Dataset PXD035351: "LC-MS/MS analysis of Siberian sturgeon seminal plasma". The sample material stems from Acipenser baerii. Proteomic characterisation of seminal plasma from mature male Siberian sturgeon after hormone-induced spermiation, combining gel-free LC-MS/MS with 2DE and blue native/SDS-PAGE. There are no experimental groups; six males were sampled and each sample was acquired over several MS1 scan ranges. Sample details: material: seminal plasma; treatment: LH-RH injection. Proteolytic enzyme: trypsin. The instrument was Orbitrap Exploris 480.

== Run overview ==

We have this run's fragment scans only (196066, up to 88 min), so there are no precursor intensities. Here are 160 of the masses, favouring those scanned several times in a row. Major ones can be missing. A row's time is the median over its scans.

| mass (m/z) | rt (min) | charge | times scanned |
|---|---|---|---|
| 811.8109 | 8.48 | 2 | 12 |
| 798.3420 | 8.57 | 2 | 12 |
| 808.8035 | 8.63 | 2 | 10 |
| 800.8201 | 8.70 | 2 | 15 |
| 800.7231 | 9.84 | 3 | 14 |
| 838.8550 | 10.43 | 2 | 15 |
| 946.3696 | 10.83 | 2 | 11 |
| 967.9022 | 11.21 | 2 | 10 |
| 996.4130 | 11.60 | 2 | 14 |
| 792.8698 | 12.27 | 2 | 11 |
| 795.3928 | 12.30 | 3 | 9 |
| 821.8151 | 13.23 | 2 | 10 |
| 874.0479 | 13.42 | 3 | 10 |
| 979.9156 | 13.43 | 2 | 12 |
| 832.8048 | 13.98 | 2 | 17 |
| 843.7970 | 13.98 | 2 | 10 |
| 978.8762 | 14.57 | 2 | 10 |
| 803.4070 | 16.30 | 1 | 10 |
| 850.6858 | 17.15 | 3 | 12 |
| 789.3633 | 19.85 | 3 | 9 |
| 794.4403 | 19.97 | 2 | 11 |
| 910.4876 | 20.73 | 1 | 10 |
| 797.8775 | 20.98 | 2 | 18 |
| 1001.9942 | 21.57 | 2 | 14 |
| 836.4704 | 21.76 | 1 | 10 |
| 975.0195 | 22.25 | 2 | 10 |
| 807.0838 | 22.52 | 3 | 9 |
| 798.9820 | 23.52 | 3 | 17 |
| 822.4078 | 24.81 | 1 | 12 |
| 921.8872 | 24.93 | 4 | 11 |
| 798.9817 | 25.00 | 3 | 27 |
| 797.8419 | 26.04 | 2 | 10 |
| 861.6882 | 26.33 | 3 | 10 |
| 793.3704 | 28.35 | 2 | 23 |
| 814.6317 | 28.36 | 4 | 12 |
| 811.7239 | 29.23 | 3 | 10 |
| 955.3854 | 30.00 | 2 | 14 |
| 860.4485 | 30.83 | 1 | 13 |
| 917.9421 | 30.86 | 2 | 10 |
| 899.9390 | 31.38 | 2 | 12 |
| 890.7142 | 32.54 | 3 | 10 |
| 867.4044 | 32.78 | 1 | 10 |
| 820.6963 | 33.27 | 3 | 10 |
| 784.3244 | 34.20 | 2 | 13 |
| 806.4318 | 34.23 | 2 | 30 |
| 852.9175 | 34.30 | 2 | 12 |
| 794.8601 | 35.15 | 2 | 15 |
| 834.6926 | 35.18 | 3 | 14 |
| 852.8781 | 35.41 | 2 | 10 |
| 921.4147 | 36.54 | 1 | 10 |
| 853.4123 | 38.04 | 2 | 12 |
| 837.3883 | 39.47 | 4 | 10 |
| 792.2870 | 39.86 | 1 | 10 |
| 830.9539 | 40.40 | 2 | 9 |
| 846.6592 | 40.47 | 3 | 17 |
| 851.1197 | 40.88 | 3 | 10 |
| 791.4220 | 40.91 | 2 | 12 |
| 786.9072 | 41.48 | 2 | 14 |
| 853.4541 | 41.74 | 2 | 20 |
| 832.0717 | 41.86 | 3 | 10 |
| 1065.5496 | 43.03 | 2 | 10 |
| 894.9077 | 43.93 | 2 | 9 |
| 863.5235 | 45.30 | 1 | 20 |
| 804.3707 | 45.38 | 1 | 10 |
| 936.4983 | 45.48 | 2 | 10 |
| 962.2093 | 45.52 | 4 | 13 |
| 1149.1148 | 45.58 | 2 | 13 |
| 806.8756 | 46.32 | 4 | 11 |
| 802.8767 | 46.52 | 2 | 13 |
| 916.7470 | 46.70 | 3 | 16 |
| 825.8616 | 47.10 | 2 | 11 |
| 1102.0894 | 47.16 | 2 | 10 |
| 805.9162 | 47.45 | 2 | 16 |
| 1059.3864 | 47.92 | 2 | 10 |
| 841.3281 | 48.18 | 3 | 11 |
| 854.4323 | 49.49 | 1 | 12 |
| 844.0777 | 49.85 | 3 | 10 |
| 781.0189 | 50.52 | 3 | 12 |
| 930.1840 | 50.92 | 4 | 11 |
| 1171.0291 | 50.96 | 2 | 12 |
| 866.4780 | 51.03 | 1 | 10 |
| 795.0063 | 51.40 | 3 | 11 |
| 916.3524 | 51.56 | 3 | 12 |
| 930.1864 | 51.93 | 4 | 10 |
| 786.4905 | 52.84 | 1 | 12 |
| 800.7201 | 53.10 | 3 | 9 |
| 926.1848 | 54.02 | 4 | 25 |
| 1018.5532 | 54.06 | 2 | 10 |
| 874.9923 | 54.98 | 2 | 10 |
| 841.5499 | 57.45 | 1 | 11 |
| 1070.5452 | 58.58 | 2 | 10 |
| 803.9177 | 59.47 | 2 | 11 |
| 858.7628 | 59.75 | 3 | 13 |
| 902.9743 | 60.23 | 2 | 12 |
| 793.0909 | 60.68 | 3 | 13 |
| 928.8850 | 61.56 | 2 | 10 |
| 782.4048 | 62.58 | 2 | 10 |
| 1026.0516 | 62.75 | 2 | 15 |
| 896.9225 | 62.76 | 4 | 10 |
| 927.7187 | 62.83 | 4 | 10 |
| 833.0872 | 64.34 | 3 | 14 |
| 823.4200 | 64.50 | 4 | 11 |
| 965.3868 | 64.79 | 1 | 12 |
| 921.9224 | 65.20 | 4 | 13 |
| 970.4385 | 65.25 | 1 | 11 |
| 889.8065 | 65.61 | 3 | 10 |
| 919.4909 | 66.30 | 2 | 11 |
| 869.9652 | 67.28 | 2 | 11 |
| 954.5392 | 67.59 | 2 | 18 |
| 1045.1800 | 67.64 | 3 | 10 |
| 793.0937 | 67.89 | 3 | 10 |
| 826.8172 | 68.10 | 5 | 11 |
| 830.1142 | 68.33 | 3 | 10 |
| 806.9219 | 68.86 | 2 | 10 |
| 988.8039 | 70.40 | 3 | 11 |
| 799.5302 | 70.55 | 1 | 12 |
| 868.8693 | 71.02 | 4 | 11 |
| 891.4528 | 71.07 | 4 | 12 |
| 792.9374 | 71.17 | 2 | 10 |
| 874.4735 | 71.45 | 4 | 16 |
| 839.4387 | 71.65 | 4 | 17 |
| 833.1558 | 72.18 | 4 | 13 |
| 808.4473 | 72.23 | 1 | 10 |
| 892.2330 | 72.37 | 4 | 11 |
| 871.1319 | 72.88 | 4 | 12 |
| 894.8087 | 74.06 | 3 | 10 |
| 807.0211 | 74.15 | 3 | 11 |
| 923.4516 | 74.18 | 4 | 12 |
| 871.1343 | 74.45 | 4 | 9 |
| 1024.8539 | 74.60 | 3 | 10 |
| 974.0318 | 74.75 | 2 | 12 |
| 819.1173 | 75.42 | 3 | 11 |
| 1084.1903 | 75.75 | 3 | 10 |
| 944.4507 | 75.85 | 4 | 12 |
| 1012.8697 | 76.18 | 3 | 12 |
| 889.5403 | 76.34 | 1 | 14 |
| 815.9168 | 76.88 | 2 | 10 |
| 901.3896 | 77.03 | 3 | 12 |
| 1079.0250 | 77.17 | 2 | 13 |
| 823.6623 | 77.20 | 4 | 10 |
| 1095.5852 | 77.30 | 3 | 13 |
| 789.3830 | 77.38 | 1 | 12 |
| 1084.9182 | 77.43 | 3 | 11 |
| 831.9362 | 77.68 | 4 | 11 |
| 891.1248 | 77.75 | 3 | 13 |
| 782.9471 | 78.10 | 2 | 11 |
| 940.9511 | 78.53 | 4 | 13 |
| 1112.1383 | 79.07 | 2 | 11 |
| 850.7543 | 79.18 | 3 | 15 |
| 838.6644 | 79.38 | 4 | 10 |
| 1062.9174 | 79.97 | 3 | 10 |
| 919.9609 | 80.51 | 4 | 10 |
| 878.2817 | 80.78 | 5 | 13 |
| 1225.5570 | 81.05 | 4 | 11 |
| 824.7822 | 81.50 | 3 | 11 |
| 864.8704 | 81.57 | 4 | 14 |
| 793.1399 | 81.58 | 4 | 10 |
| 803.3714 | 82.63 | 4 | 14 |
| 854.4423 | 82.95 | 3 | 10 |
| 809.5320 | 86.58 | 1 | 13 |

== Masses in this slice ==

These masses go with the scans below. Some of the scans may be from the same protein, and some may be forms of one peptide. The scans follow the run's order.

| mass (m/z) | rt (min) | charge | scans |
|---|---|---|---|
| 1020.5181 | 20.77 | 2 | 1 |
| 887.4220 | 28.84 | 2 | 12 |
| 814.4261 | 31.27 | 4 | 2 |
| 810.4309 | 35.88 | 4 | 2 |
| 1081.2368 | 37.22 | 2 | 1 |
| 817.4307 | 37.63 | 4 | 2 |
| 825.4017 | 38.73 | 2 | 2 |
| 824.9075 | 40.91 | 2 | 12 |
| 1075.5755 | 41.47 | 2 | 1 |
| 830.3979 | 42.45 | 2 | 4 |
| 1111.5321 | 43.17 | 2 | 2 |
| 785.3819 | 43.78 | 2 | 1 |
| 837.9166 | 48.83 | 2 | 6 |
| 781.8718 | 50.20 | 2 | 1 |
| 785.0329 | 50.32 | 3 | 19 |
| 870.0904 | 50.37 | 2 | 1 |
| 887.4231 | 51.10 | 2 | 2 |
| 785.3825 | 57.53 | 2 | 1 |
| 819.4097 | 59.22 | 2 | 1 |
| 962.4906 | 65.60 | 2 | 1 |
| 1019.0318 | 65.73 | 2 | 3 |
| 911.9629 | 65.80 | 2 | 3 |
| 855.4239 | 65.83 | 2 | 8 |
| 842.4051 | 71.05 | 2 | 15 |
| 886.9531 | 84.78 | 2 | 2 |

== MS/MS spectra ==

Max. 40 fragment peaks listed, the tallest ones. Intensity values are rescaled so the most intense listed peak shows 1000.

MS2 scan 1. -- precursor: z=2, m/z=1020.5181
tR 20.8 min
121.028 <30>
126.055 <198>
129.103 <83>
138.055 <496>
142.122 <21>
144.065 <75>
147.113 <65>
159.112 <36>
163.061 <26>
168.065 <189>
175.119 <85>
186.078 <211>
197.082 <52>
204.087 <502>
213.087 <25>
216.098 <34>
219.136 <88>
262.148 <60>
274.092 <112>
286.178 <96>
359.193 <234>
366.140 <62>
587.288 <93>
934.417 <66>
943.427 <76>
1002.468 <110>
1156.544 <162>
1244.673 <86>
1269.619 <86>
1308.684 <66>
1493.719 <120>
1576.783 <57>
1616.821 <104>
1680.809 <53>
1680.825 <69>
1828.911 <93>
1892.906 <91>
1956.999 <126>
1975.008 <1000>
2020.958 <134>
Annotated peaks: 129.103 y1-H2O+; 147.113 y1+; 159.112 a2+; 286.178 b3+; 359.193 y3+; 587.288 y5+; 943.427 y9+; 1156.544 y11+; 1244.673 b12-CH4SO+; 1269.619 y12+; 1308.684 b12+; 1493.719 y14+; 1616.821 b16-CH4SO+; 1680.825 b16+; 1828.911 b18-CH4SO+; 1892.906 b18+
Proposed sequence: SVVLM[+15.9949]SHLGRPDGSPMPDK as its M+1 isotope
Match probability: 0.99
Runners-up: none in contention
Source protein: Phosphoglycerate kinase (PGK, Q76BD4, Acipenser baerii)

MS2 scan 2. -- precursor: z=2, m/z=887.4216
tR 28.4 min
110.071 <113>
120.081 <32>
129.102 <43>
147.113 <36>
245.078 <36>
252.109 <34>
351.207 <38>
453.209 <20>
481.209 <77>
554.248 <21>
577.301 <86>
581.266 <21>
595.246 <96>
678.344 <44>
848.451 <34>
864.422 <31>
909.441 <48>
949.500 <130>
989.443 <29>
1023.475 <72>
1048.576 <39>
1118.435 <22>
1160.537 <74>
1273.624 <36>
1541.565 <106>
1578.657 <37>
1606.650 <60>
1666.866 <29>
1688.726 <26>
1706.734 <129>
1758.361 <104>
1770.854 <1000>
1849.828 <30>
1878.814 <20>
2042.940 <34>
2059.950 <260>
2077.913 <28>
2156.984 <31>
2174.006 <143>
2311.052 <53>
Annotated peaks: 110.071 imm(H); 120.081 imm(F); 129.102 y1-H2O+; 147.113 y1+; 351.207 y3+; 577.301 y5+; 678.344 y6+; 848.451 y8+; 949.500 y9+; 1048.576 y10+
Proposed sequence: NPIC[+45.9877]DHVTAVTPEGFK
Match probability: 0.90
Runners-up: none in contention
Source protein: Serum albumin 2-like (alb2, A0AAD8GI69, Acipenser oxyrinchus)

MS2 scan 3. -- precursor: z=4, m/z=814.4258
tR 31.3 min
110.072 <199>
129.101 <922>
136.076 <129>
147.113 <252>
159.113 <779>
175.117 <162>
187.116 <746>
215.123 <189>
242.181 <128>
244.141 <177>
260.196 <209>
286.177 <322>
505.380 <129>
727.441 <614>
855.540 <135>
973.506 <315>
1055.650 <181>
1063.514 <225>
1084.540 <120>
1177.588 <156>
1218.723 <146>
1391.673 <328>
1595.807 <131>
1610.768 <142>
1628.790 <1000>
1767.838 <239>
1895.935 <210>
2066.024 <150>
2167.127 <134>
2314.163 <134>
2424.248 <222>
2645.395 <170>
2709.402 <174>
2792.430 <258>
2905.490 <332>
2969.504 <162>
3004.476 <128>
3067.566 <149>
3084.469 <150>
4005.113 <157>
Annotated peaks: none made
Proposed sequence: unidentified

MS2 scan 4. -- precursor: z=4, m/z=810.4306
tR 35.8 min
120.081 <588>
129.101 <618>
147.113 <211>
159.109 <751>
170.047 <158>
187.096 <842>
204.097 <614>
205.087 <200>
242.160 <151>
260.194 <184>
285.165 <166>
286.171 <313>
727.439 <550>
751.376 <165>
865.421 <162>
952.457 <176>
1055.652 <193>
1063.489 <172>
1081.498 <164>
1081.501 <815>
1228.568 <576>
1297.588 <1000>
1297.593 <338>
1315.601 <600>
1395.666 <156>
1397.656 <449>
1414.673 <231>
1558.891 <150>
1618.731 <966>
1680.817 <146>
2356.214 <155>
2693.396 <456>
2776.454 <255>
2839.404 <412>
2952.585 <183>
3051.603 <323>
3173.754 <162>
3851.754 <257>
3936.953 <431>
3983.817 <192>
Annotated peaks: 129.101 y1-H2O+; 147.113 y1+; 260.194 y2+; 286.171 b3+; 727.439 y7+; 1055.652 y10+; 1558.891 y14+; 1680.817 b16+; 2356.214 y22+; 2693.396 y25+; 2776.454 y26-CH4SO+
Proposed sequence: SVVLM[+15.9949]SHLGRPDGSPMPDKYSLKPVAAELK
Match probability: 0.25
Runners-up: SVVLMSHLGRPDGSPM[+15.9949]PDKYSLKPVAAELK (0.10); other (0.65)
Source protein: Phosphoglycerate kinase (PGK, Q76BD4, Acipenser baerii), if the peptide is right

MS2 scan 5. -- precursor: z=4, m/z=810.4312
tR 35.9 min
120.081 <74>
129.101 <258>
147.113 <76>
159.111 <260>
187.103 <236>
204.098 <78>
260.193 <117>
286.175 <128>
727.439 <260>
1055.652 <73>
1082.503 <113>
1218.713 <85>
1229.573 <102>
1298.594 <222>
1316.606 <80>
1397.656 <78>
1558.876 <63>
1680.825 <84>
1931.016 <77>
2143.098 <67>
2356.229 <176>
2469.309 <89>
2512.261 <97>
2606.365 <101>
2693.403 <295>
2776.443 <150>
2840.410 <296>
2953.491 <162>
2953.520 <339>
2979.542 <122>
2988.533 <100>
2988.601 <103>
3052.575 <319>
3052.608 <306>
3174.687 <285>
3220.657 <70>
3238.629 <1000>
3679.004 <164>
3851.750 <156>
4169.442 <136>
Annotated peaks: none made
Proposed sequence: unknown

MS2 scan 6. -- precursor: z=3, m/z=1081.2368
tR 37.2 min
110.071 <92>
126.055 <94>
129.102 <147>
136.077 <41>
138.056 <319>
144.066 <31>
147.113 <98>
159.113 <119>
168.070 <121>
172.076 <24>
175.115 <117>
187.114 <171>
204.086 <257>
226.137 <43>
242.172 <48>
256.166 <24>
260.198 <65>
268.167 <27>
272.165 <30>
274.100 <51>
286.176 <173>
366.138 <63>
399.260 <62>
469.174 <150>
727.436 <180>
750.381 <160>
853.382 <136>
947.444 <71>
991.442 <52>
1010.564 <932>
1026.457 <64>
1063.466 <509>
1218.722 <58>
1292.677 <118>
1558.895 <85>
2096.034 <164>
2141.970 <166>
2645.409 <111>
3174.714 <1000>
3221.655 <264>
Annotated peaks: 110.071 imm(H); 129.102 y1-H2O+; 136.077 imm(Y); 147.113 y1+; 159.113 a2+; 260.198 y2+; 268.167 b3-H2O+; 286.176 b3+; 399.260 b4+; 727.436 y7+; 1218.722 y11+; 1292.677 b12+; 1558.895 y14+; 2645.409 y25-CH4SO+
Proposed sequence: SVVLMSHLGRPDGSPM[+15.9949]PDKYSLKPVAAELK as its M+3 isotope
Match probability: 0.80
Runners-up: SVVLMSHLGRPDGSP[+15.9949]MPDKYSLKPVAAELK as its M+3 isotope (0.05); other (0.15)
Source protein: Phosphoglycerate kinase (PGK, Q76BD4, Acipenser baerii)

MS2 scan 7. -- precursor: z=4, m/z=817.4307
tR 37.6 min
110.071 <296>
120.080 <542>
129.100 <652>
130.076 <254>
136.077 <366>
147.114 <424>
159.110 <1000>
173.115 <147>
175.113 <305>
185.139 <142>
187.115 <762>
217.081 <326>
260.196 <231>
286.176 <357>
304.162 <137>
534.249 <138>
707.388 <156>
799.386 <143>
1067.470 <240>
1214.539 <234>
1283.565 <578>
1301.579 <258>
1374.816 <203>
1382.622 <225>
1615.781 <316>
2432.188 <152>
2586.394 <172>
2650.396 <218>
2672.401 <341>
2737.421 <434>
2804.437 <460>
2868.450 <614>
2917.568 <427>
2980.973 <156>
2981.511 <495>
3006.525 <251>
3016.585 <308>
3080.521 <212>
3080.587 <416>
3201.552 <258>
Annotated peaks: 110.071 imm(H); 136.077 imm(Y); 147.114 y1+; 159.110 a2+; 260.196 y2+; 286.176 b3+; 1374.816 y12+; 2586.394 y24-CH4SO+; 2650.396 y24+; 2672.401 b25-CH4SO+; 2737.421 y25+; 2804.437 y26-CH4SO+; 2868.450 y26+; 2981.511 y27+; 3080.587 y28+
Proposed sequence: SVVLMSHLGRPDGSPM[+15.9949]PN[+0.9840]KYSLRPVAAELK
Match probability: 0.50
Runners-up: SVVLM[+15.9949]SHLGRPDGSPMPN[+0.9840]KYSLRPVAAELK (0.10); other (0.40)
Source protein: a variant or close relative of Phosphoglycerate kinase (PGK, Q76BD4, Acipenser baerii), if the peptide is right

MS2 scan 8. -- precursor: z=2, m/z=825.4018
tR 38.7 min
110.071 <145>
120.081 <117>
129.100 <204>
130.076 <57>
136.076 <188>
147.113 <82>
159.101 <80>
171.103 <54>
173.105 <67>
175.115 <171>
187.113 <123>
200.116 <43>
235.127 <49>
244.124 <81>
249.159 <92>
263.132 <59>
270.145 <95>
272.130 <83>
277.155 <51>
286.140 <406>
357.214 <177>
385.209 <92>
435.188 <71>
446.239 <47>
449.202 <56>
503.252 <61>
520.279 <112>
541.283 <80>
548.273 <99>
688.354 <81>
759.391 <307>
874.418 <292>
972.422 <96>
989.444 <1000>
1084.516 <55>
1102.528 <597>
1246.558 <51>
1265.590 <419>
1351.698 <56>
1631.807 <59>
Annotated peaks: 110.071 imm(H); 120.081 imm(F); 136.076 imm(Y); 249.159 int YI-CO; 277.155 int YI; 286.140 b3+; 357.214 a4+; 385.209 b4+; 435.188 int GDVY; 520.279 a5+; 541.283 y5+; 548.273 b5+; 688.354 y6+; 759.391 y7+; 874.418 y8+; 972.422 y9-NH3+; 989.444 y9+; 1084.516 y10-H2O+; 1102.528 y10+; 1265.590 y11+
Proposed sequence: LGDVYIN[+0.9840]DAFGTAHR
Match probability: 0.99
Runners-up: none in contention
Source protein: Phosphoglycerate kinase (PGK, Q76BD4, Acipenser baerii)

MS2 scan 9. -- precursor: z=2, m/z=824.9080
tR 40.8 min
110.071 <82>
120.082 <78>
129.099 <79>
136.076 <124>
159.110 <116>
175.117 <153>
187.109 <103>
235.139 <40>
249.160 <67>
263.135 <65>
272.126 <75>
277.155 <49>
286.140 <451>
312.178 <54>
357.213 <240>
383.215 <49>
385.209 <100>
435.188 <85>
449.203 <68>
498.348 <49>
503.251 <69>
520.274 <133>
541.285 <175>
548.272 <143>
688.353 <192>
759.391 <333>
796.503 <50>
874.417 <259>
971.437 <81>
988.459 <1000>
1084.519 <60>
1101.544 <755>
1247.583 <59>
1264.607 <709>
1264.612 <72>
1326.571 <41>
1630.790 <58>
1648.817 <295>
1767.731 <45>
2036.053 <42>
Relative to scan 8, the neutral mass is about 0.99 Da lighter. Recurring here: scan 8's b3+, b4+, b5+, y5+, y6+, y7+ and y8+. Shifted by that mass: scan 8's y9+ to 988.459, y10+ to 1101.544, y11+ to 1264.607.
Annotated peaks: 110.071 imm(H); 120.082 imm(F); 136.076 imm(Y); 175.117 y1+; 249.160 int YI-CO; 272.126 int GDV; 277.155 int YI; 286.140 b3+; 312.178 y2+; 357.213 a4+; 383.215 y3+; 385.209 b4+; 435.188 int GDVY; 520.274 a5+; 541.285 y5+; 548.272 b5+; 688.353 y6+; 759.391 y7+; 874.417 y8+; 971.437 y9-NH3+; 988.459 y9+; 1084.519 y10-NH3+; 1101.544 y10+; 1247.583 y11-NH3+; 1264.607 y11+; 1648.817 precursor+
Proposed sequence: LGDVYINDAFGTAHR
Match probability: 0.99
Runners-up: none in contention
Source protein: Phosphoglycerate kinase (PGK, Q76BD4, Acipenser baerii)

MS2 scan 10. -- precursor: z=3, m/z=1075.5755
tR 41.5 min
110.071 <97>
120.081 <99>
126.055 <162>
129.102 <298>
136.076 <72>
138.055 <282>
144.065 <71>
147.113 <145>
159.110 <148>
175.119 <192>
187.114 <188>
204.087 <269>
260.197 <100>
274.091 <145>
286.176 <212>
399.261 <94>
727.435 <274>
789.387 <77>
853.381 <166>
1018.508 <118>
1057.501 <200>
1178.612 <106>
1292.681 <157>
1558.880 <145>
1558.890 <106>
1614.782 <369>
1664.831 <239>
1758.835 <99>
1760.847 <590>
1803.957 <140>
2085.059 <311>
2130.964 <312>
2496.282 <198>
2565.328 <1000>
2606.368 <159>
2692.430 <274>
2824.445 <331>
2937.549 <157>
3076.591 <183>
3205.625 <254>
Annotated peaks: 110.071 imm(H); 129.102 y1-H2O+; 136.076 imm(Y); 147.113 y1+; 159.110 a2+; 260.197 y2+; 286.176 b3+; 399.261 b4+; 727.435 y7+; 1178.612 y22++; 1292.681 b12+; 1558.880 y14+; 1664.831 b16+; 2496.282 b23+; 2606.368 y24+; 2692.430 b25+; 2824.445 y26+; 2937.549 y27+; 3076.591 b29+
Proposed sequence: SVVLMSHLGRPDGSPMPDKYSLKPVAAELK as its M+2 isotope
Match probability: 0.90
Runners-up: none in contention
Source protein: Phosphoglycerate kinase (PGK, Q76BD4, Acipenser baerii)

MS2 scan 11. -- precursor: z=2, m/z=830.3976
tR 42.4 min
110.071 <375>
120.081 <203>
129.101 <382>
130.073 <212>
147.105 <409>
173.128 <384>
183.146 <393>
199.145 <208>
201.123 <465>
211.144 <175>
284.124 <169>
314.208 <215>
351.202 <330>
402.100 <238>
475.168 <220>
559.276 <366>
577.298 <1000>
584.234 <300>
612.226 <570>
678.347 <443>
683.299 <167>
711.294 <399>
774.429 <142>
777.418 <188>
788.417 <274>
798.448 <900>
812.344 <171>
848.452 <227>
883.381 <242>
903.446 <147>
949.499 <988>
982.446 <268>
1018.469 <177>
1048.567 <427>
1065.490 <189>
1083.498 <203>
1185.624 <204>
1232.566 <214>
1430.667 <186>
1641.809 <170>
Relative to scan 2, the neutral mass is about 114.05 Da lighter. The peaks in common include that scan's y3+, y5+, y6+, y8+, y9+ and y10+.
Annotated peaks: 110.071 imm(H); 120.081 imm(F); 129.101 y1-H2O+; 173.128 int VT-CO; 183.146 a2+; 201.123 int VT; 211.144 b2+; 284.124 int PEG; 351.202 y3+; 475.168 b4+; 577.298 y5+; 584.234 a5+; 612.226 b5+; 678.347 y6+; 683.299 a6+; 711.294 b6+; 777.418 y7+; 812.344 b7+; 848.452 y8+; 883.381 b8+; 949.499 y9+; 982.446 b9+; 1048.567 y10+; 1065.490 b10-H2O+; 1083.498 b10+; 1185.624 y11+
Proposed sequence: PIC[+45.9877]DHVTAVTPEGFK
Match probability: 0.99
Runners-up: none in contention
Source protein: Serum albumin 2-like (alb2, A0AAD8GI69, Acipenser oxyrinchus)

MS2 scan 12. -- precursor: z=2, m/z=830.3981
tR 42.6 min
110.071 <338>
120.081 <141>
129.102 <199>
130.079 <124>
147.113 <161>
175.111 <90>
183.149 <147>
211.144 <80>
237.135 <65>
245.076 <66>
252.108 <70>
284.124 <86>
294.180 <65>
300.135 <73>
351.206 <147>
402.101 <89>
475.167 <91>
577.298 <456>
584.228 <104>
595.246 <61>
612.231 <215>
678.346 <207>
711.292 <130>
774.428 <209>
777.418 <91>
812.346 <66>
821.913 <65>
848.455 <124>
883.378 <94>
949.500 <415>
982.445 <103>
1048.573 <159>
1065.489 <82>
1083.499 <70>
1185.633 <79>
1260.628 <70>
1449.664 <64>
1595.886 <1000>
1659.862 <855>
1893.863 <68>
The same precursor as scan 11 and at about the same time. Recurring here: scan 11's y3+, y5+, y6+, y7+, y8+, y9+, y10+ and y11+.
Annotated peaks: 110.071 imm(H); 120.081 imm(F); 129.102 y1-H2O+; 147.113 y1+; 183.149 a2+; 211.144 b2+; 237.135 int HV; 284.124 int PEG; 294.180 y2+; 351.206 y3+; 475.167 b4+; 577.298 y5+; 612.231 b5+; 678.346 y6+; 711.292 b6+; 777.418 y7+; 812.346 b7+; 848.455 y8+; 883.378 b8+; 949.500 y9+; 982.445 b9+; 1048.573 y10+; 1065.489 b10-H2O+; 1083.499 b10+; 1185.633 y11+; 1449.664 y13+
Proposed sequence: PIC[+45.9877]DHVTAVTPEGFK
Match probability: 0.99
Runners-up: none in contention
Source protein: Serum albumin 2-like (alb2, A0AAD8GI69, Acipenser oxyrinchus)

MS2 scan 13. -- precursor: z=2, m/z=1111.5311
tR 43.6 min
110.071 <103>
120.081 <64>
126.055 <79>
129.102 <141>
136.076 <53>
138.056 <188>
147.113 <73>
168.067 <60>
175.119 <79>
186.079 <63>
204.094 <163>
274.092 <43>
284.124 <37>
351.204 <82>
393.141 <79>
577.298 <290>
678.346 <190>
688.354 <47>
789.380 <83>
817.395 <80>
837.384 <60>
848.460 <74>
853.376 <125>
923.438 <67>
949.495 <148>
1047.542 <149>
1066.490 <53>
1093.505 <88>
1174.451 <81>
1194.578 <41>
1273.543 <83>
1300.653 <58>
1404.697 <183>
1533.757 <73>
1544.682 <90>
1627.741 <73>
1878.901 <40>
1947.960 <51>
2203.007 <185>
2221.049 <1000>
Annotated peaks: none made
Proposed sequence: no peptide assigned

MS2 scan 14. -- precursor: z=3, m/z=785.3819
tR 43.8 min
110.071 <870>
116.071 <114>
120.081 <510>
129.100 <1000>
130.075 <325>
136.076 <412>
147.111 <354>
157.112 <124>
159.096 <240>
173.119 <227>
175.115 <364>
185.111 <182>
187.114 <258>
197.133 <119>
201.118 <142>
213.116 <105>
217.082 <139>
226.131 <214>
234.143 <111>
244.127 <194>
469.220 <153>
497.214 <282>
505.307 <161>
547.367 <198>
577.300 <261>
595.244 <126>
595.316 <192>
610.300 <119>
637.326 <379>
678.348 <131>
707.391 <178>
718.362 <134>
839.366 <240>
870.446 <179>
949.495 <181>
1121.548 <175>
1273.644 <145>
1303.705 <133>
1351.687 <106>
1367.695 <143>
Annotated peaks: 110.071 imm(H); 120.081 imm(F); 147.111 y1+; 577.300 y5+; 678.348 y6+; 949.495 y9+
Proposed sequence: RDAVHNPIC[+45.9877]DHVTAVTPEGFK as its M+2 isotope
Match probability: 0.55
Runners-up: other (0.45)
Source protein: Serum albumin 2-like (alb2, A0AAD8GI69, Acipenser oxyrinchus), if the peptide is right

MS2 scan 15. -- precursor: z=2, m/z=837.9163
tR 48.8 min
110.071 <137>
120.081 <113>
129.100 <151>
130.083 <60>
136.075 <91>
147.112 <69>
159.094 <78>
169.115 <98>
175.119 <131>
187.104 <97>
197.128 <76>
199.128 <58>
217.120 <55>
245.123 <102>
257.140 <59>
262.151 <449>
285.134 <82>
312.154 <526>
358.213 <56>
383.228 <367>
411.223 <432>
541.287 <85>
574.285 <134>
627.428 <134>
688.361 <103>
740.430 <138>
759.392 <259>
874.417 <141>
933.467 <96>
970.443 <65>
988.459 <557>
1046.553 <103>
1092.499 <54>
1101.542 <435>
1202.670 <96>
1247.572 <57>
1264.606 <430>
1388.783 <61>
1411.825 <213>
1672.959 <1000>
Relative to scan 9, this peptide measures about 26.02 Da heavier. The peaks in common include scan 9's y1+, y5+, y7+, y8+, y9+, y10+ and y11+. Moved by the same mass: scan 9's b3+ to 312.154, b4+ to 411.223, b5+ to 574.285.
Annotated peaks: 110.071 imm(H); 120.081 imm(F); 136.075 imm(Y); 175.119 y1+; 197.128 b2+; 312.154 b3+; 383.228 a4+; 411.223 b4+; 541.287 y5+; 574.285 b5+; 759.392 y7+; 874.417 y8+; 970.443 b9-NH3+; 988.459 y9+; 1101.542 y10+; 1247.572 y11-NH3+; 1264.606 y11+
Proposed sequence: [+26.0157]-LGDVYINDAFGTAHR
Match probability: 0.90
Runners-up: none in contention
Source protein: Phosphoglycerate kinase (PGK, Q76BD4, Acipenser baerii)

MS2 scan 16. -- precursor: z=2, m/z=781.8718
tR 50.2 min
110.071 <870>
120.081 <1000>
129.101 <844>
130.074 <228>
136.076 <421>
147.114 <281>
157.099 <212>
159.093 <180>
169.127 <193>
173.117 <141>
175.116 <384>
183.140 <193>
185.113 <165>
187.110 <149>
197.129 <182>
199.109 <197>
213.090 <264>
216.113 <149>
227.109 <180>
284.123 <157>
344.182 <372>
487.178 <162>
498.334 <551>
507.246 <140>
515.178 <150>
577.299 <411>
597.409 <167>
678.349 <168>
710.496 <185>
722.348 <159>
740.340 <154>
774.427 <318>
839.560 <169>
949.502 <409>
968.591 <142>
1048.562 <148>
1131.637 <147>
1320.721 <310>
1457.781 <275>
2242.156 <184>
Relative to scan 11, this peptide measures about 97.05 Da lighter. Recurring here: scan 11's y5+, y6+, y9+ and y10+. Moved by the same mass: that scan's b5+ to 515.178 (b4+ here).
Annotated peaks: 110.071 imm(H); 120.081 imm(F); 147.114 y1+; 284.123 int PEG; 487.178 a4+; 515.178 b4+; 577.299 y5+; 678.349 y6+; 949.502 y9+; 1048.562 y10+
Proposed sequence: IC[+45.9877]DHVTAVTPEGFK
Match probability: 0.90
Runners-up: none in contention
Source protein: Serum albumin 2-like (alb2, A0AAD8GI69, Acipenser oxyrinchus)

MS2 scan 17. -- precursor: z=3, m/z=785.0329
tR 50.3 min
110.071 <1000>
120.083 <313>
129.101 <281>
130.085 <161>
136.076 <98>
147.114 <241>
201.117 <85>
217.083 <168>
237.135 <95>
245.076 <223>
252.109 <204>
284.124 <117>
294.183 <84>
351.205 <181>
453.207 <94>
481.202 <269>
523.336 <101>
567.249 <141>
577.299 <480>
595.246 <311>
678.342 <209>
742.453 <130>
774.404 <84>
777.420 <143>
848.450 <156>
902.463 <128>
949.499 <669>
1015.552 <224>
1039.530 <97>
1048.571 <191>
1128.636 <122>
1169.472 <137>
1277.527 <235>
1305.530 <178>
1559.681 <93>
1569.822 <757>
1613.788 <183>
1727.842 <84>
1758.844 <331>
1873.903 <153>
Compared with scan 2, the neutral mass is about 579.25 Da heavier. Recurring here: scan 2's y1+, y3+, y5+, y6+, y8+, y9+ and y10+.
Annotated peaks: 110.071 imm(H); 120.083 imm(F); 129.101 y1-H2O+; 130.085 y1-NH3+; 147.114 y1+; 237.135 int VH; 284.124 int PEG; 294.183 y2+; 351.205 y3+; 577.299 y5+; 678.342 y6+; 777.420 y7+; 848.450 y8+; 949.499 y9+; 1048.571 y10+; 1305.530 b11+; 1559.681 b14-NH3+; 1873.903 b17+
Proposed sequence: RDAVHN[+0.9840]PIC[+45.9877]DHVTAVTPEGFK
Match probability: 0.60
Runners-up: R[+0.9840]DAVHNPIC[+45.9877]DHVTAVTPEGFK (0.25); other (0.15)
Source protein: Serum albumin 2-like (alb2, A0AAD8GI69, Acipenser oxyrinchus)

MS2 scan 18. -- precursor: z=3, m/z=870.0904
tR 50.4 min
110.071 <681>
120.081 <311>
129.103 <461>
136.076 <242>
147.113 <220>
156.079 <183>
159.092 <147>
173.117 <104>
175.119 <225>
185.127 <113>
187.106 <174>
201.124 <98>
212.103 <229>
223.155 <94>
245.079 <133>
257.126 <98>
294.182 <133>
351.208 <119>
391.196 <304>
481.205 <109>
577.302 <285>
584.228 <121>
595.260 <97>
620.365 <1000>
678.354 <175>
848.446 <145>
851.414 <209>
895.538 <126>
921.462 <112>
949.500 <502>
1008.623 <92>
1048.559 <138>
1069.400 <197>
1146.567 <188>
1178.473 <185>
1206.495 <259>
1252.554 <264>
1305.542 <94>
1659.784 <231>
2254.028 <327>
Against scan 2, this peptide measures about 834.42 Da heavier. Shared peaks include that scan's y1+, y3+, y5+, y6+, y8+ and y10+.
Annotated peaks: 110.071 imm(H); 120.081 b2-H2O++; 129.103 y1-H2O+; 147.113 y1+; 294.182 y2+; 351.208 y3+; 577.302 y5+; 678.354 y6+; 848.446 y8+; 949.500 b8+; 1048.559 y10+; 1659.784 b14+
Proposed sequence: QKRDAVHNPIC[+45.9877]DHVTAVTPEGFK
Match probability: 0.90
Runners-up: none in contention
Source protein: Serum albumin 2-like (alb2, A0AAD8GI69, Acipenser oxyrinchus)

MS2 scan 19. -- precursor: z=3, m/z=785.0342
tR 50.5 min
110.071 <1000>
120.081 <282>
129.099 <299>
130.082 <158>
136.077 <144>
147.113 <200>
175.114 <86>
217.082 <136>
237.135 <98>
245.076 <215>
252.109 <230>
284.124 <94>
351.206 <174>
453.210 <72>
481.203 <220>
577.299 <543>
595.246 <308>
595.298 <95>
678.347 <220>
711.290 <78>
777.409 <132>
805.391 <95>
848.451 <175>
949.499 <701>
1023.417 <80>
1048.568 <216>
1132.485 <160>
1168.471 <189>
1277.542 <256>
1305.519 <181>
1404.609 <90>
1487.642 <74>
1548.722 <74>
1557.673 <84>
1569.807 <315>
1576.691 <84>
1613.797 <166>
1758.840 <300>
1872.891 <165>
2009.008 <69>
Against scan 18, the neutral mass is about 255.17 Da lighter. Shared peaks include scan 18's y1+, y3+, y5+, y6+, y8+ and y10+. Shifted by that mass: scan 18's b14+ to 1404.609 (b12+ here).
Annotated peaks: 110.071 imm(H); 120.081 imm(F); 147.113 y1+; 237.135 int VH; 284.124 int PEG; 351.206 y3+; 453.210 int DHVT; 577.299 y5+; 678.347 y6+; 777.409 y7+; 848.451 y8+; 949.499 y9+; 1048.568 y10+; 1404.609 b12+; 1487.642 b13-H2O+; 1576.691 b14+
Proposed sequence: RDAVHN[+0.9840]PIC[+45.9877]DHVTAVTPEGFK
Match probability: 0.75
Runners-up: other (0.25)
Source protein: Serum albumin 2-like (alb2, A0AAD8GI69, Acipenser oxyrinchus), if the peptide is right

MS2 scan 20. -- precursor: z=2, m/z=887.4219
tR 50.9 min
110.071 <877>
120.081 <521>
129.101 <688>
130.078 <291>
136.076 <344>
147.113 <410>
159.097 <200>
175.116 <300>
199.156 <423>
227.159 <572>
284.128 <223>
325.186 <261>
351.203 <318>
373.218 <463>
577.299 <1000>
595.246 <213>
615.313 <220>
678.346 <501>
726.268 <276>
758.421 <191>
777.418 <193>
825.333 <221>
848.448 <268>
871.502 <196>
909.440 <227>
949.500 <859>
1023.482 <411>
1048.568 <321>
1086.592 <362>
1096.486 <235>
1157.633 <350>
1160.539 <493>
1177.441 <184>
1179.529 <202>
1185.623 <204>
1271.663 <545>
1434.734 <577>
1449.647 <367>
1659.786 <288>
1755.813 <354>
The same precursor as scan 2, but 22 min later. Recurring here: that scan's y1+, y3+, y5+, y6+, y8+, y9+ and y10+.
Annotated peaks: 110.071 imm(H); 120.081 imm(F); 129.101 y1-H2O+; 147.113 y1+; 325.186 b3+; 351.203 y3+; 577.299 y5+; 678.346 y6+; 726.268 b6+; 777.418 y7+; 825.333 b7+; 848.448 y8+; 949.500 y9+; 1048.568 y10+; 1096.486 b10+; 1179.529 b11-H2O+; 1185.623 y11+; 1449.647 y13+; 1659.786 y15+
Proposed sequence: NPIC[+45.9877]DHVTAVTPEGFK
Match probability: 0.99
Runners-up: none in contention
Source protein: Serum albumin 2-like (alb2, A0AAD8GI69, Acipenser oxyrinchus)

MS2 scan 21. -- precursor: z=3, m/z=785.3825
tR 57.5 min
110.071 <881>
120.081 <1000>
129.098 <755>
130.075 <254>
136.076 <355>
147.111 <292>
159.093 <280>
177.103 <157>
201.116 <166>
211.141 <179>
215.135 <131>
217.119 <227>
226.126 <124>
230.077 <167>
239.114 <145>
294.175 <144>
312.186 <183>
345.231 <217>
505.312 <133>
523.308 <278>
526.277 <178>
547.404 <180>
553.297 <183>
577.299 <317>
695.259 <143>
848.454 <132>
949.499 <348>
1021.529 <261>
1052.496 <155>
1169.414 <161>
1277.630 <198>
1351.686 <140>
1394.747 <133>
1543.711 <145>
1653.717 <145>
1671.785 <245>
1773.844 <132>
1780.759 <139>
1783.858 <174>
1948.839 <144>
Annotated peaks: 110.071 imm(H); 120.081 imm(F); 147.111 y1+; 577.299 y5+; 848.454 y8+; 949.499 y9+; 1052.496 b9+; 1773.844 y16+
Proposed sequence: RDAVHNPIC[+45.9877]DHVTAVTPEGFK as its M+2 isotope
Match probability: 0.60
Runners-up: other (0.40)
Source protein: Serum albumin 2-like (alb2, A0AAD8GI69, Acipenser oxyrinchus), if the peptide is right

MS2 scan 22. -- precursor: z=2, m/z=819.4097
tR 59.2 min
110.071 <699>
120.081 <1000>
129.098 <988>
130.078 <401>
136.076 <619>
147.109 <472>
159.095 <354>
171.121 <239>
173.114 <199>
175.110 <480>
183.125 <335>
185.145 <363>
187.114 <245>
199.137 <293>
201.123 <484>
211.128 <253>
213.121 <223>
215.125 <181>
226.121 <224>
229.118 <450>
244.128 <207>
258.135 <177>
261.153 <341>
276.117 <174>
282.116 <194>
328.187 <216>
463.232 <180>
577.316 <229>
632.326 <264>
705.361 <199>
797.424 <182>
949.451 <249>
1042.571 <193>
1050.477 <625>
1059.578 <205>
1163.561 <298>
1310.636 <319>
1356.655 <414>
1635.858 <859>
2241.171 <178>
Annotated peaks: 120.081 imm(F); 201.123 a2+; 229.118 b2+; 328.187 b3+; 632.326 y6+; 705.361 y13++; 1050.477 y10+; 1163.561 y11+; 1310.636 y12+
Proposed sequence: EVVFLTDCVGAEVEK
Match probability: 0.90
Runners-up: none in contention
Source protein: Phosphoglycerate kinase (PGK, Q76BD4, Acipenser baerii)

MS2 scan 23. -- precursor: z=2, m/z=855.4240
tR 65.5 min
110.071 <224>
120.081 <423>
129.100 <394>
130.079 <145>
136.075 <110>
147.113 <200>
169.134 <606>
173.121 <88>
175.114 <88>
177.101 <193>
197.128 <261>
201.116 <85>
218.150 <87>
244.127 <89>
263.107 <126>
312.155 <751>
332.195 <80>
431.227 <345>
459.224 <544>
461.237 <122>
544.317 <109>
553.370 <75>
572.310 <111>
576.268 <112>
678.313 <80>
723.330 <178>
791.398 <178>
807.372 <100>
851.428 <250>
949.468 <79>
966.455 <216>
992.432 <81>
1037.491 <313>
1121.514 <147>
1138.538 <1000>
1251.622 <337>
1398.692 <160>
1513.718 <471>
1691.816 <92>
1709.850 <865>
Annotated peaks: 120.081 imm(F); 147.113 y1+; 169.134 a2+; 197.128 b2+; 218.150 y2+; 244.127 int DK; 312.155 b3+; 332.195 y3+; 431.227 a4+; 459.224 b4+; 461.237 y4+; 544.317 a5+; 572.310 b5+; 576.268 y5+; 723.330 y6+; 851.428 y7+; 966.455 y8+; 1037.491 y9+; 1121.514 y10-NH3+; 1138.538 y10+; 1251.622 y11+; 1398.692 y12+; 1513.718 y13+; 1709.850 precursor+
Proposed sequence: PVDFITADKFDENAK
Match probability: 0.99
Runners-up: none in contention
Source protein: Phosphoglycerate kinase (PGK, Q76BD4, Acipenser baerii)

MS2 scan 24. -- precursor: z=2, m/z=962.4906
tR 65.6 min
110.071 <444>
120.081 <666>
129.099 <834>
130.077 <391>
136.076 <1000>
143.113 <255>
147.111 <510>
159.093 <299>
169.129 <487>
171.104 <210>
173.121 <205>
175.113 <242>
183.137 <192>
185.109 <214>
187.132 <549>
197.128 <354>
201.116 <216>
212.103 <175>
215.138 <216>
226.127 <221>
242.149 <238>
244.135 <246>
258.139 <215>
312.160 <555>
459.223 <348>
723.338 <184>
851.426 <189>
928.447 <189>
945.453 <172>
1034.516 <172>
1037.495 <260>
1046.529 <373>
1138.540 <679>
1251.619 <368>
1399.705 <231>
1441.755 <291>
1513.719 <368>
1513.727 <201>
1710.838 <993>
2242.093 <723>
Compared with scan 23, the neutral mass is about 214.13 Da heavier. Recurring here: that scan's y1+, y6+, y7+, y9+, y10+, y11+ and y13+.
Annotated peaks: 120.081 imm(F); 147.111 y1+; 197.128 b2-H2O+; 215.138 b2+; 459.223 int PVDF; 723.338 y6+; 851.426 y7+; 1037.495 y9+; 1138.540 y10+; 1251.619 y11+; 1513.719 y13+
Proposed sequence: TLPVDFITADKFDENAK
Match probability: 0.99
Runners-up: none in contention
Source protein: Phosphoglycerate kinase (PGK, Q76BD4, Acipenser baerii)

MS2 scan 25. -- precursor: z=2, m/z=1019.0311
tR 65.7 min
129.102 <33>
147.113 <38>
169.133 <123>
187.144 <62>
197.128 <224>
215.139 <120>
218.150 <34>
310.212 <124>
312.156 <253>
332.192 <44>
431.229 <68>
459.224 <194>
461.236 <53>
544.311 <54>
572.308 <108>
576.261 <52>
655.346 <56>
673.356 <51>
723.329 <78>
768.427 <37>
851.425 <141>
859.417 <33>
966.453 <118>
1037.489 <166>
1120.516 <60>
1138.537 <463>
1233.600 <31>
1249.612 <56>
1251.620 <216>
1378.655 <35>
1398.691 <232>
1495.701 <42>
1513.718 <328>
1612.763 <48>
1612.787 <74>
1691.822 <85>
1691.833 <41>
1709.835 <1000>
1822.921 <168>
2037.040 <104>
Against scan 24, this peptide measures about 113.08 Da heavier. Recurring here: that scan's y1+, y6+, y7+, y9+, y10+, y11+ and y13+.
Annotated peaks: 129.102 y1-H2O+; 147.113 y1+; 187.144 a2+; 197.128 b2-H2O+; 215.139 b2+; 218.150 y2+; 310.212 b3-H2O+; 312.156 int PVD; 332.192 y3+; 459.224 int PVDF; 461.236 y4+; 572.308 int PVDFI; 576.261 y5+; 673.356 int PVDFIT; 723.329 y6+; 768.427 b7-H2O+; 851.425 y7+; 966.453 y8+; 1037.489 y9+; 1120.516 y10-H2O+; 1138.537 y10+; 1233.600 y11-H2O+; 1251.620 y11+; 1398.691 y12+; 1495.701 y13-H2O+; 1513.718 y13+; 1612.787 y14+; 1691.833 y15-H2O+; 1709.835 y15+; 1822.921 y16+; 2037.040 precursor+
Proposed sequence: ITLPVDFITADKFDENAK
Match probability: 0.99
Runners-up: none in contention
Source protein: Phosphoglycerate kinase (PGK, Q76BD4, Acipenser baerii)

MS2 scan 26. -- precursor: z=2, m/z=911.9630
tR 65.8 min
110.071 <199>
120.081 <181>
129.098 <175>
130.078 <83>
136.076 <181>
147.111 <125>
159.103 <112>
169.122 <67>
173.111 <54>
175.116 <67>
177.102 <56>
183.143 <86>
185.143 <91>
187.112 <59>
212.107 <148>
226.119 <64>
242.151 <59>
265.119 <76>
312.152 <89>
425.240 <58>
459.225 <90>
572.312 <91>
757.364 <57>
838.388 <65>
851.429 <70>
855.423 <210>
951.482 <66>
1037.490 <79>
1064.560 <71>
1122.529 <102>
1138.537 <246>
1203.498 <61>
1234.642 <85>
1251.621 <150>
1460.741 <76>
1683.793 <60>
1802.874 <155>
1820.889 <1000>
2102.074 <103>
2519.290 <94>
Relative to scan 24, this peptide measures about 101.06 Da lighter. Shared peaks include that scan's y1+, y7+, y9+, y10+ and y11+.
Annotated peaks: 120.081 imm(F); 147.111 y1+; 425.240 b4+; 459.225 int PVDF; 572.312 b5+; 757.364 y13++; 851.429 y7+; 855.423 y15++; 1037.490 y9+; 1138.537 y10+; 1251.621 y11+
Proposed sequence: LPVDFITADKFDENAK
Match probability: 0.99
Runners-up: none in contention
Source protein: Phosphoglycerate kinase (PGK, Q76BD4, Acipenser baerii)

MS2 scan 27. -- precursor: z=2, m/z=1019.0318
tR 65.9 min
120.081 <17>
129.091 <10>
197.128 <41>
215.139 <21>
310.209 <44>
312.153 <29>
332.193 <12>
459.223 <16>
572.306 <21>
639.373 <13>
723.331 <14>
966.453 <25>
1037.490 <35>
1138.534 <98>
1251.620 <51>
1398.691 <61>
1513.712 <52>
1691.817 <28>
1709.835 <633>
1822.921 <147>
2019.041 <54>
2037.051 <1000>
Same precursor as scan 25 and at about the same time. The peaks in common include that scan's y8+, y9+, y10+, y11+, y12+, y13+, y15+ and y16+.
Annotated peaks: 120.081 imm(F); 197.128 b2-H2O+; 215.139 b2+; 310.209 b3-H2O+; 312.153 int PVD; 332.193 y3+; 459.223 int PVDF; 572.306 int PVDFI; 639.373 b6+; 723.331 y6+; 966.453 y8+; 1037.490 y9+; 1138.534 y10+; 1251.620 y11+; 1398.691 y12+; 1513.712 y13+; 1691.817 y15-H2O+; 1709.835 y15+; 1822.921 y16+; 2037.051 precursor+
Proposed sequence: ITLPVDFITADKFDENAK
Match probability: 0.99
Runners-up: none in contention
Source protein: Phosphoglycerate kinase (PGK, Q76BD4, Acipenser baerii)

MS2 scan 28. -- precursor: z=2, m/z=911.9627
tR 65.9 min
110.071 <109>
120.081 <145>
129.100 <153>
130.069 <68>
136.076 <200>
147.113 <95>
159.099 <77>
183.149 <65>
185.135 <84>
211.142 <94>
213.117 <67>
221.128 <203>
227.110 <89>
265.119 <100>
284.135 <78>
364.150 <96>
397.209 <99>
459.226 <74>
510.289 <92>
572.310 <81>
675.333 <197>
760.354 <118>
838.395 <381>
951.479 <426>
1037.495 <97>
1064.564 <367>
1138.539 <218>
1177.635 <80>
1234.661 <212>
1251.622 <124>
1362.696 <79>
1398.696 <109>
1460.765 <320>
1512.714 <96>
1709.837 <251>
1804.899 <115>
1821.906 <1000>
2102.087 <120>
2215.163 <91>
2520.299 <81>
Same precursor as scan 26 and at about the same time. Recurring here: scan 26's b5+, y1+, y9+, y10+ and y11+.
Annotated peaks: 120.081 imm(F); 147.113 y1+; 183.149 a2+; 211.142 b2+; 459.226 int PVDF; 572.310 b5+; 1037.495 y9+; 1138.539 y10+; 1251.622 y11+; 1362.696 b12+; 1398.696 y12+; 1709.837 y15+
Proposed sequence: LPVDFITADKFDENAK
Match probability: 0.99
Runners-up: none in contention
Source protein: Phosphoglycerate kinase (PGK, Q76BD4, Acipenser baerii)

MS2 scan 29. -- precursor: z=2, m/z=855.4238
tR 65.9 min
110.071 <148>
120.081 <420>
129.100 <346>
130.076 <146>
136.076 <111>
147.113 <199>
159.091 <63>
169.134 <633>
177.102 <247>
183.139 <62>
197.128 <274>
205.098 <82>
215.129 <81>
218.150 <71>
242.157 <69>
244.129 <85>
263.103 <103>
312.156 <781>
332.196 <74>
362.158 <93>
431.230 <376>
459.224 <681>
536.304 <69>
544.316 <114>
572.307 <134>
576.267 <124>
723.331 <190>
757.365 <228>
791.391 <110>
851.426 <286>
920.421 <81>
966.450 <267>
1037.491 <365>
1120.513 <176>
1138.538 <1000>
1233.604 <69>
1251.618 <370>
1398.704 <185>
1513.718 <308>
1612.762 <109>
Same precursor as scan 23 and at about the same time. Shared peaks include scan 23's y5+, y6+, y7+, y8+, y9+, y10+, y11+ and y13+.
Annotated peaks: 120.081 imm(F); 147.113 y1+; 169.134 a2+; 197.128 b2+; 218.150 y2+; 244.129 int DK; 263.103 int DF; 312.156 b3+; 332.196 y3+; 431.230 a4+; 459.224 b4+; 544.316 a5+; 572.307 b5+; 576.267 y5+; 723.331 y6+; 757.365 y13++; 851.426 y7+; 966.450 y8+; 1037.491 y9+; 1138.538 y10+; 1233.604 y11-H2O+; 1251.618 y11+; 1513.718 y13+
Proposed sequence: PVDFITADKFDENAK
Match probability: 0.99
Runners-up: none in contention
Source protein: Phosphoglycerate kinase (PGK, Q76BD4, Acipenser baerii)

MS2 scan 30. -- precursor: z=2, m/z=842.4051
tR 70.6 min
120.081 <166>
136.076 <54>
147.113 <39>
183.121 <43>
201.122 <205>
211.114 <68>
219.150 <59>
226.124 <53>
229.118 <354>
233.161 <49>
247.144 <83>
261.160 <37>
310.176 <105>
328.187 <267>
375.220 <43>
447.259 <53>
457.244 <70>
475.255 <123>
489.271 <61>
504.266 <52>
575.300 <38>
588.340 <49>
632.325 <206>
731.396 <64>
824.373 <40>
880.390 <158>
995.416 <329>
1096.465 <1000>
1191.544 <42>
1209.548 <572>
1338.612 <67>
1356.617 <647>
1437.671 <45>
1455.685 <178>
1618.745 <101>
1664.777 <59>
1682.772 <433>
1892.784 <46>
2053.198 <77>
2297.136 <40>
Relative to scan 22, the neutral mass is about 45.99 Da heavier. Recurring here: scan 22's b2+, b3+ and y6+. Moved by the same mass: scan 22's y10+ to 1096.465, y11+ to 1209.548, y12+ to 1356.617.
Annotated peaks: 120.081 imm(F); 147.113 y1+; 201.122 a2+; 219.150 int VF-CO; 229.118 b2+; 247.144 int VF; 261.160 int FL; 310.176 b3-H2O+; 328.187 b3+; 375.220 y3+; 447.259 a4+; 457.244 b4-H2O+; 475.255 b4+; 504.266 y4+; 575.300 y5+; 588.340 b5+; 632.325 y6+; 731.396 y7+; 880.390 y8+; 995.416 y9+; 1096.465 y10+; 1191.544 y11-H2O+; 1209.548 y11+; 1338.612 y12-H2O+; 1356.617 y12+; 1437.671 y13-H2O+; 1455.685 y13+
Proposed sequence: EVVFLTDC[+45.9877]VGAEVEK
Match probability: 0.99
Runners-up: none in contention
Source protein: Phosphoglycerate kinase (PGK, Q76BD4, Acipenser baerii)

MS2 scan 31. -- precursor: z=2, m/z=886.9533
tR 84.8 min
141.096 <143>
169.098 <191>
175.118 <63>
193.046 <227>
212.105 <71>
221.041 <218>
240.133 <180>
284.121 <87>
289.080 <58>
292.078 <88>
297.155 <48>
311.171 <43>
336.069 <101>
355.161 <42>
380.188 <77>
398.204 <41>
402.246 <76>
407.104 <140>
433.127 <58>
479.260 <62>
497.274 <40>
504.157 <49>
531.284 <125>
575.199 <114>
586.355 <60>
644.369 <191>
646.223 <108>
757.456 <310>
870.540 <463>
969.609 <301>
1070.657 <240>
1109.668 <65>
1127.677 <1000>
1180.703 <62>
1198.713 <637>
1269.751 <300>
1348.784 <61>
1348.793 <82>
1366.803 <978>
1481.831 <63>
Annotated peaks: 169.098 int PA; 175.118 y1+; 193.046 a2+; 221.041 b2+; 240.133 int PAA; 292.078 b3+; 297.155 int PAAG; 336.069 int C[+45.9877]AD; 355.161 int ADPA; 398.204 int PAAGT; 402.246 y3+; 407.104 b4+; 497.274 int PAAGTV; 504.157 b5+; 531.284 y4+; 575.199 b6+; 644.369 y5+; 757.456 y6+; 870.540 y7+; 969.609 y8+; 1070.657 y9+; 1109.668 y10-H2O+; 1127.677 y10+; 1180.703 y11-H2O+; 1198.713 y11+; 1269.751 y12+; 1348.793 y13-H2O+; 1366.803 y13+; 1481.831 y14+
Proposed sequence: AC[+45.9877]ADPAAGTVILLENLR
Match probability: 0.99
Runners-up: none in contention
Source protein: Phosphoglycerate kinase (PGK, Q76BD4, Acipenser baerii)

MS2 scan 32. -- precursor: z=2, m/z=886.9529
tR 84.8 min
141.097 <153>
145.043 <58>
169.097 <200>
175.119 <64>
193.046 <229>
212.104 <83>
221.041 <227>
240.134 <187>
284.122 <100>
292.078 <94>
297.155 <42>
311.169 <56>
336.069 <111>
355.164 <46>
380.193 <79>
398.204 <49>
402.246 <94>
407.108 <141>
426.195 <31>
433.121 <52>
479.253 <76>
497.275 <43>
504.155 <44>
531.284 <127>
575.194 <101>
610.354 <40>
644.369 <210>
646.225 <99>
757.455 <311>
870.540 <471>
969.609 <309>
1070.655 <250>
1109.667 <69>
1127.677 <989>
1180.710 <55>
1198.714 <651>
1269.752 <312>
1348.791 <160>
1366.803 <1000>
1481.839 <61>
Same precursor as scan 31 and at about the same time. Recurring here: that scan's y7+, y8+, y9+, y10+, y11+, y12+, y13+ and y14+.
Annotated peaks: 169.097 int PA; 175.119 y1+; 193.046 a2+; 221.041 b2+; 240.134 int PAA; 284.122 int ADP; 292.078 b3+; 297.155 int PAAG; 336.069 int C[+45.9877]AD; 355.164 int ADPA; 398.204 int PAAGT; 402.246 y3+; 407.108 b4+; 433.121 int C[+45.9877]ADP; 504.155 b5+; 531.284 y4+; 575.194 b6+; 644.369 y5+; 646.225 b7+; 757.455 y6+; 870.540 y7+; 969.609 y8+; 1070.655 y9+; 1109.667 y10-H2O+; 1127.677 y10+; 1180.710 y11-H2O+; 1198.714 y11+; 1269.752 y12+; 1348.791 y13-H2O+; 1366.803 y13+; 1481.839 y14+
Proposed sequence: AC[+45.9877]ADPAAGTVILLENLR
Match probability: 0.99
Runners-up: none in contention
Source protein: Phosphoglycerate kinase (PGK, Q76BD4, Acipenser baerii)

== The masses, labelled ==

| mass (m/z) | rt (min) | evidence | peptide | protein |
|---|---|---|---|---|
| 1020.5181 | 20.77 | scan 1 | SVVLM[+15.9949]SHLGRPDGSPMPDK as its M+1 isotope | PGK |
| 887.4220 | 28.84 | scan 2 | NPIC[+45.9877]DHVTAVTPEGFK | alb2 |
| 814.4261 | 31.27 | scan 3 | not assigned | - |
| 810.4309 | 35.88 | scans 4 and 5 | SVVLM[+15.9949]SHLGRPDGSPMPDKYSLKPVAAELK (only a guess) | PGK, if the peptide is right |
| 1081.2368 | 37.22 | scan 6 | SVVLMSHLGRPDGSPM[+15.9949]PDKYSLKPVAAELK as its M+3 isotope (site uncertain) | PGK |
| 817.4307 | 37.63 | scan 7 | SVVLMSHLGRPDGSPM[+15.9949]PN[+0.9840]KYSLRPVAAELK (uncertain) | a variant or close relative of PGK, if the peptide is right |
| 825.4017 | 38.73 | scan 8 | LGDVYIN[+0.9840]DAFGTAHR | PGK |
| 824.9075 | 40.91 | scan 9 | LGDVYINDAFGTAHR | PGK |
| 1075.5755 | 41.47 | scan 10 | SVVLMSHLGRPDGSPMPDKYSLKPVAAELK as its M+2 isotope | PGK |
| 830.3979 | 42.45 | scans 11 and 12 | PIC[+45.9877]DHVTAVTPEGFK | alb2 |
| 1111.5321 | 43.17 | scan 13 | not assigned | - |
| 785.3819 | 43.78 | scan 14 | RDAVHNPIC[+45.9877]DHVTAVTPEGFK as its M+2 isotope (uncertain) | alb2, if the peptide is right |
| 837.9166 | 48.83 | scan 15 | [+26.0157]-LGDVYINDAFGTAHR | PGK |
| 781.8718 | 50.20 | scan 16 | IC[+45.9877]DHVTAVTPEGFK | alb2 |
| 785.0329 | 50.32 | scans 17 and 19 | RDAVHN[+0.9840]PIC[+45.9877]DHVTAVTPEGFK (uncertain) | alb2, if the peptide is right |
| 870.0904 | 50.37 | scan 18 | QKRDAVHNPIC[+45.9877]DHVTAVTPEGFK | alb2 |
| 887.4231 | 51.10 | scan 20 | NPIC[+45.9877]DHVTAVTPEGFK | alb2 |
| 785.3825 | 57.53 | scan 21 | RDAVHNPIC[+45.9877]DHVTAVTPEGFK as its M+2 isotope (uncertain) | alb2, if the peptide is right |
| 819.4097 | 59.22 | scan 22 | EVVFLTDCVGAEVEK | PGK |
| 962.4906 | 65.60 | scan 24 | TLPVDFITADKFDENAK | PGK |
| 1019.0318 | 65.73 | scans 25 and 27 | ITLPVDFITADKFDENAK | PGK |
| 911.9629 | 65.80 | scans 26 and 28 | LPVDFITADKFDENAK | PGK |
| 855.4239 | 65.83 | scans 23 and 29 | PVDFITADKFDENAK | PGK |
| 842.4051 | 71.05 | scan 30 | EVVFLTDC[+45.9877]VGAEVEK | PGK |
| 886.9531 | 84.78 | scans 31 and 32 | AC[+45.9877]ADPAAGTVILLENLR | PGK |

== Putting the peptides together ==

- Scans 1, 6, 8, 9, 10, 15, 22, 23, 24, 25, 26, 27, 28, 29, 30, 31 and 32: 9 peptides of Phosphoglycerate kinase (PGK, Q76BD4, Acipenser baerii). These scans cover residues 29-58, 64-95, 129-143 and 252-269 of its 389 residues. Scans 4 and 7 may belong here too.
- Scans 2, 11, 12, 16, 17, 18 and 20: 5 peptides of Serum albumin 2-like (alb2, A0AAD8GI69, Acipenser oxyrinchus). These scans cover residues 24-46 of its 612 residues. Scans 14, 19 and 21 may belong here too.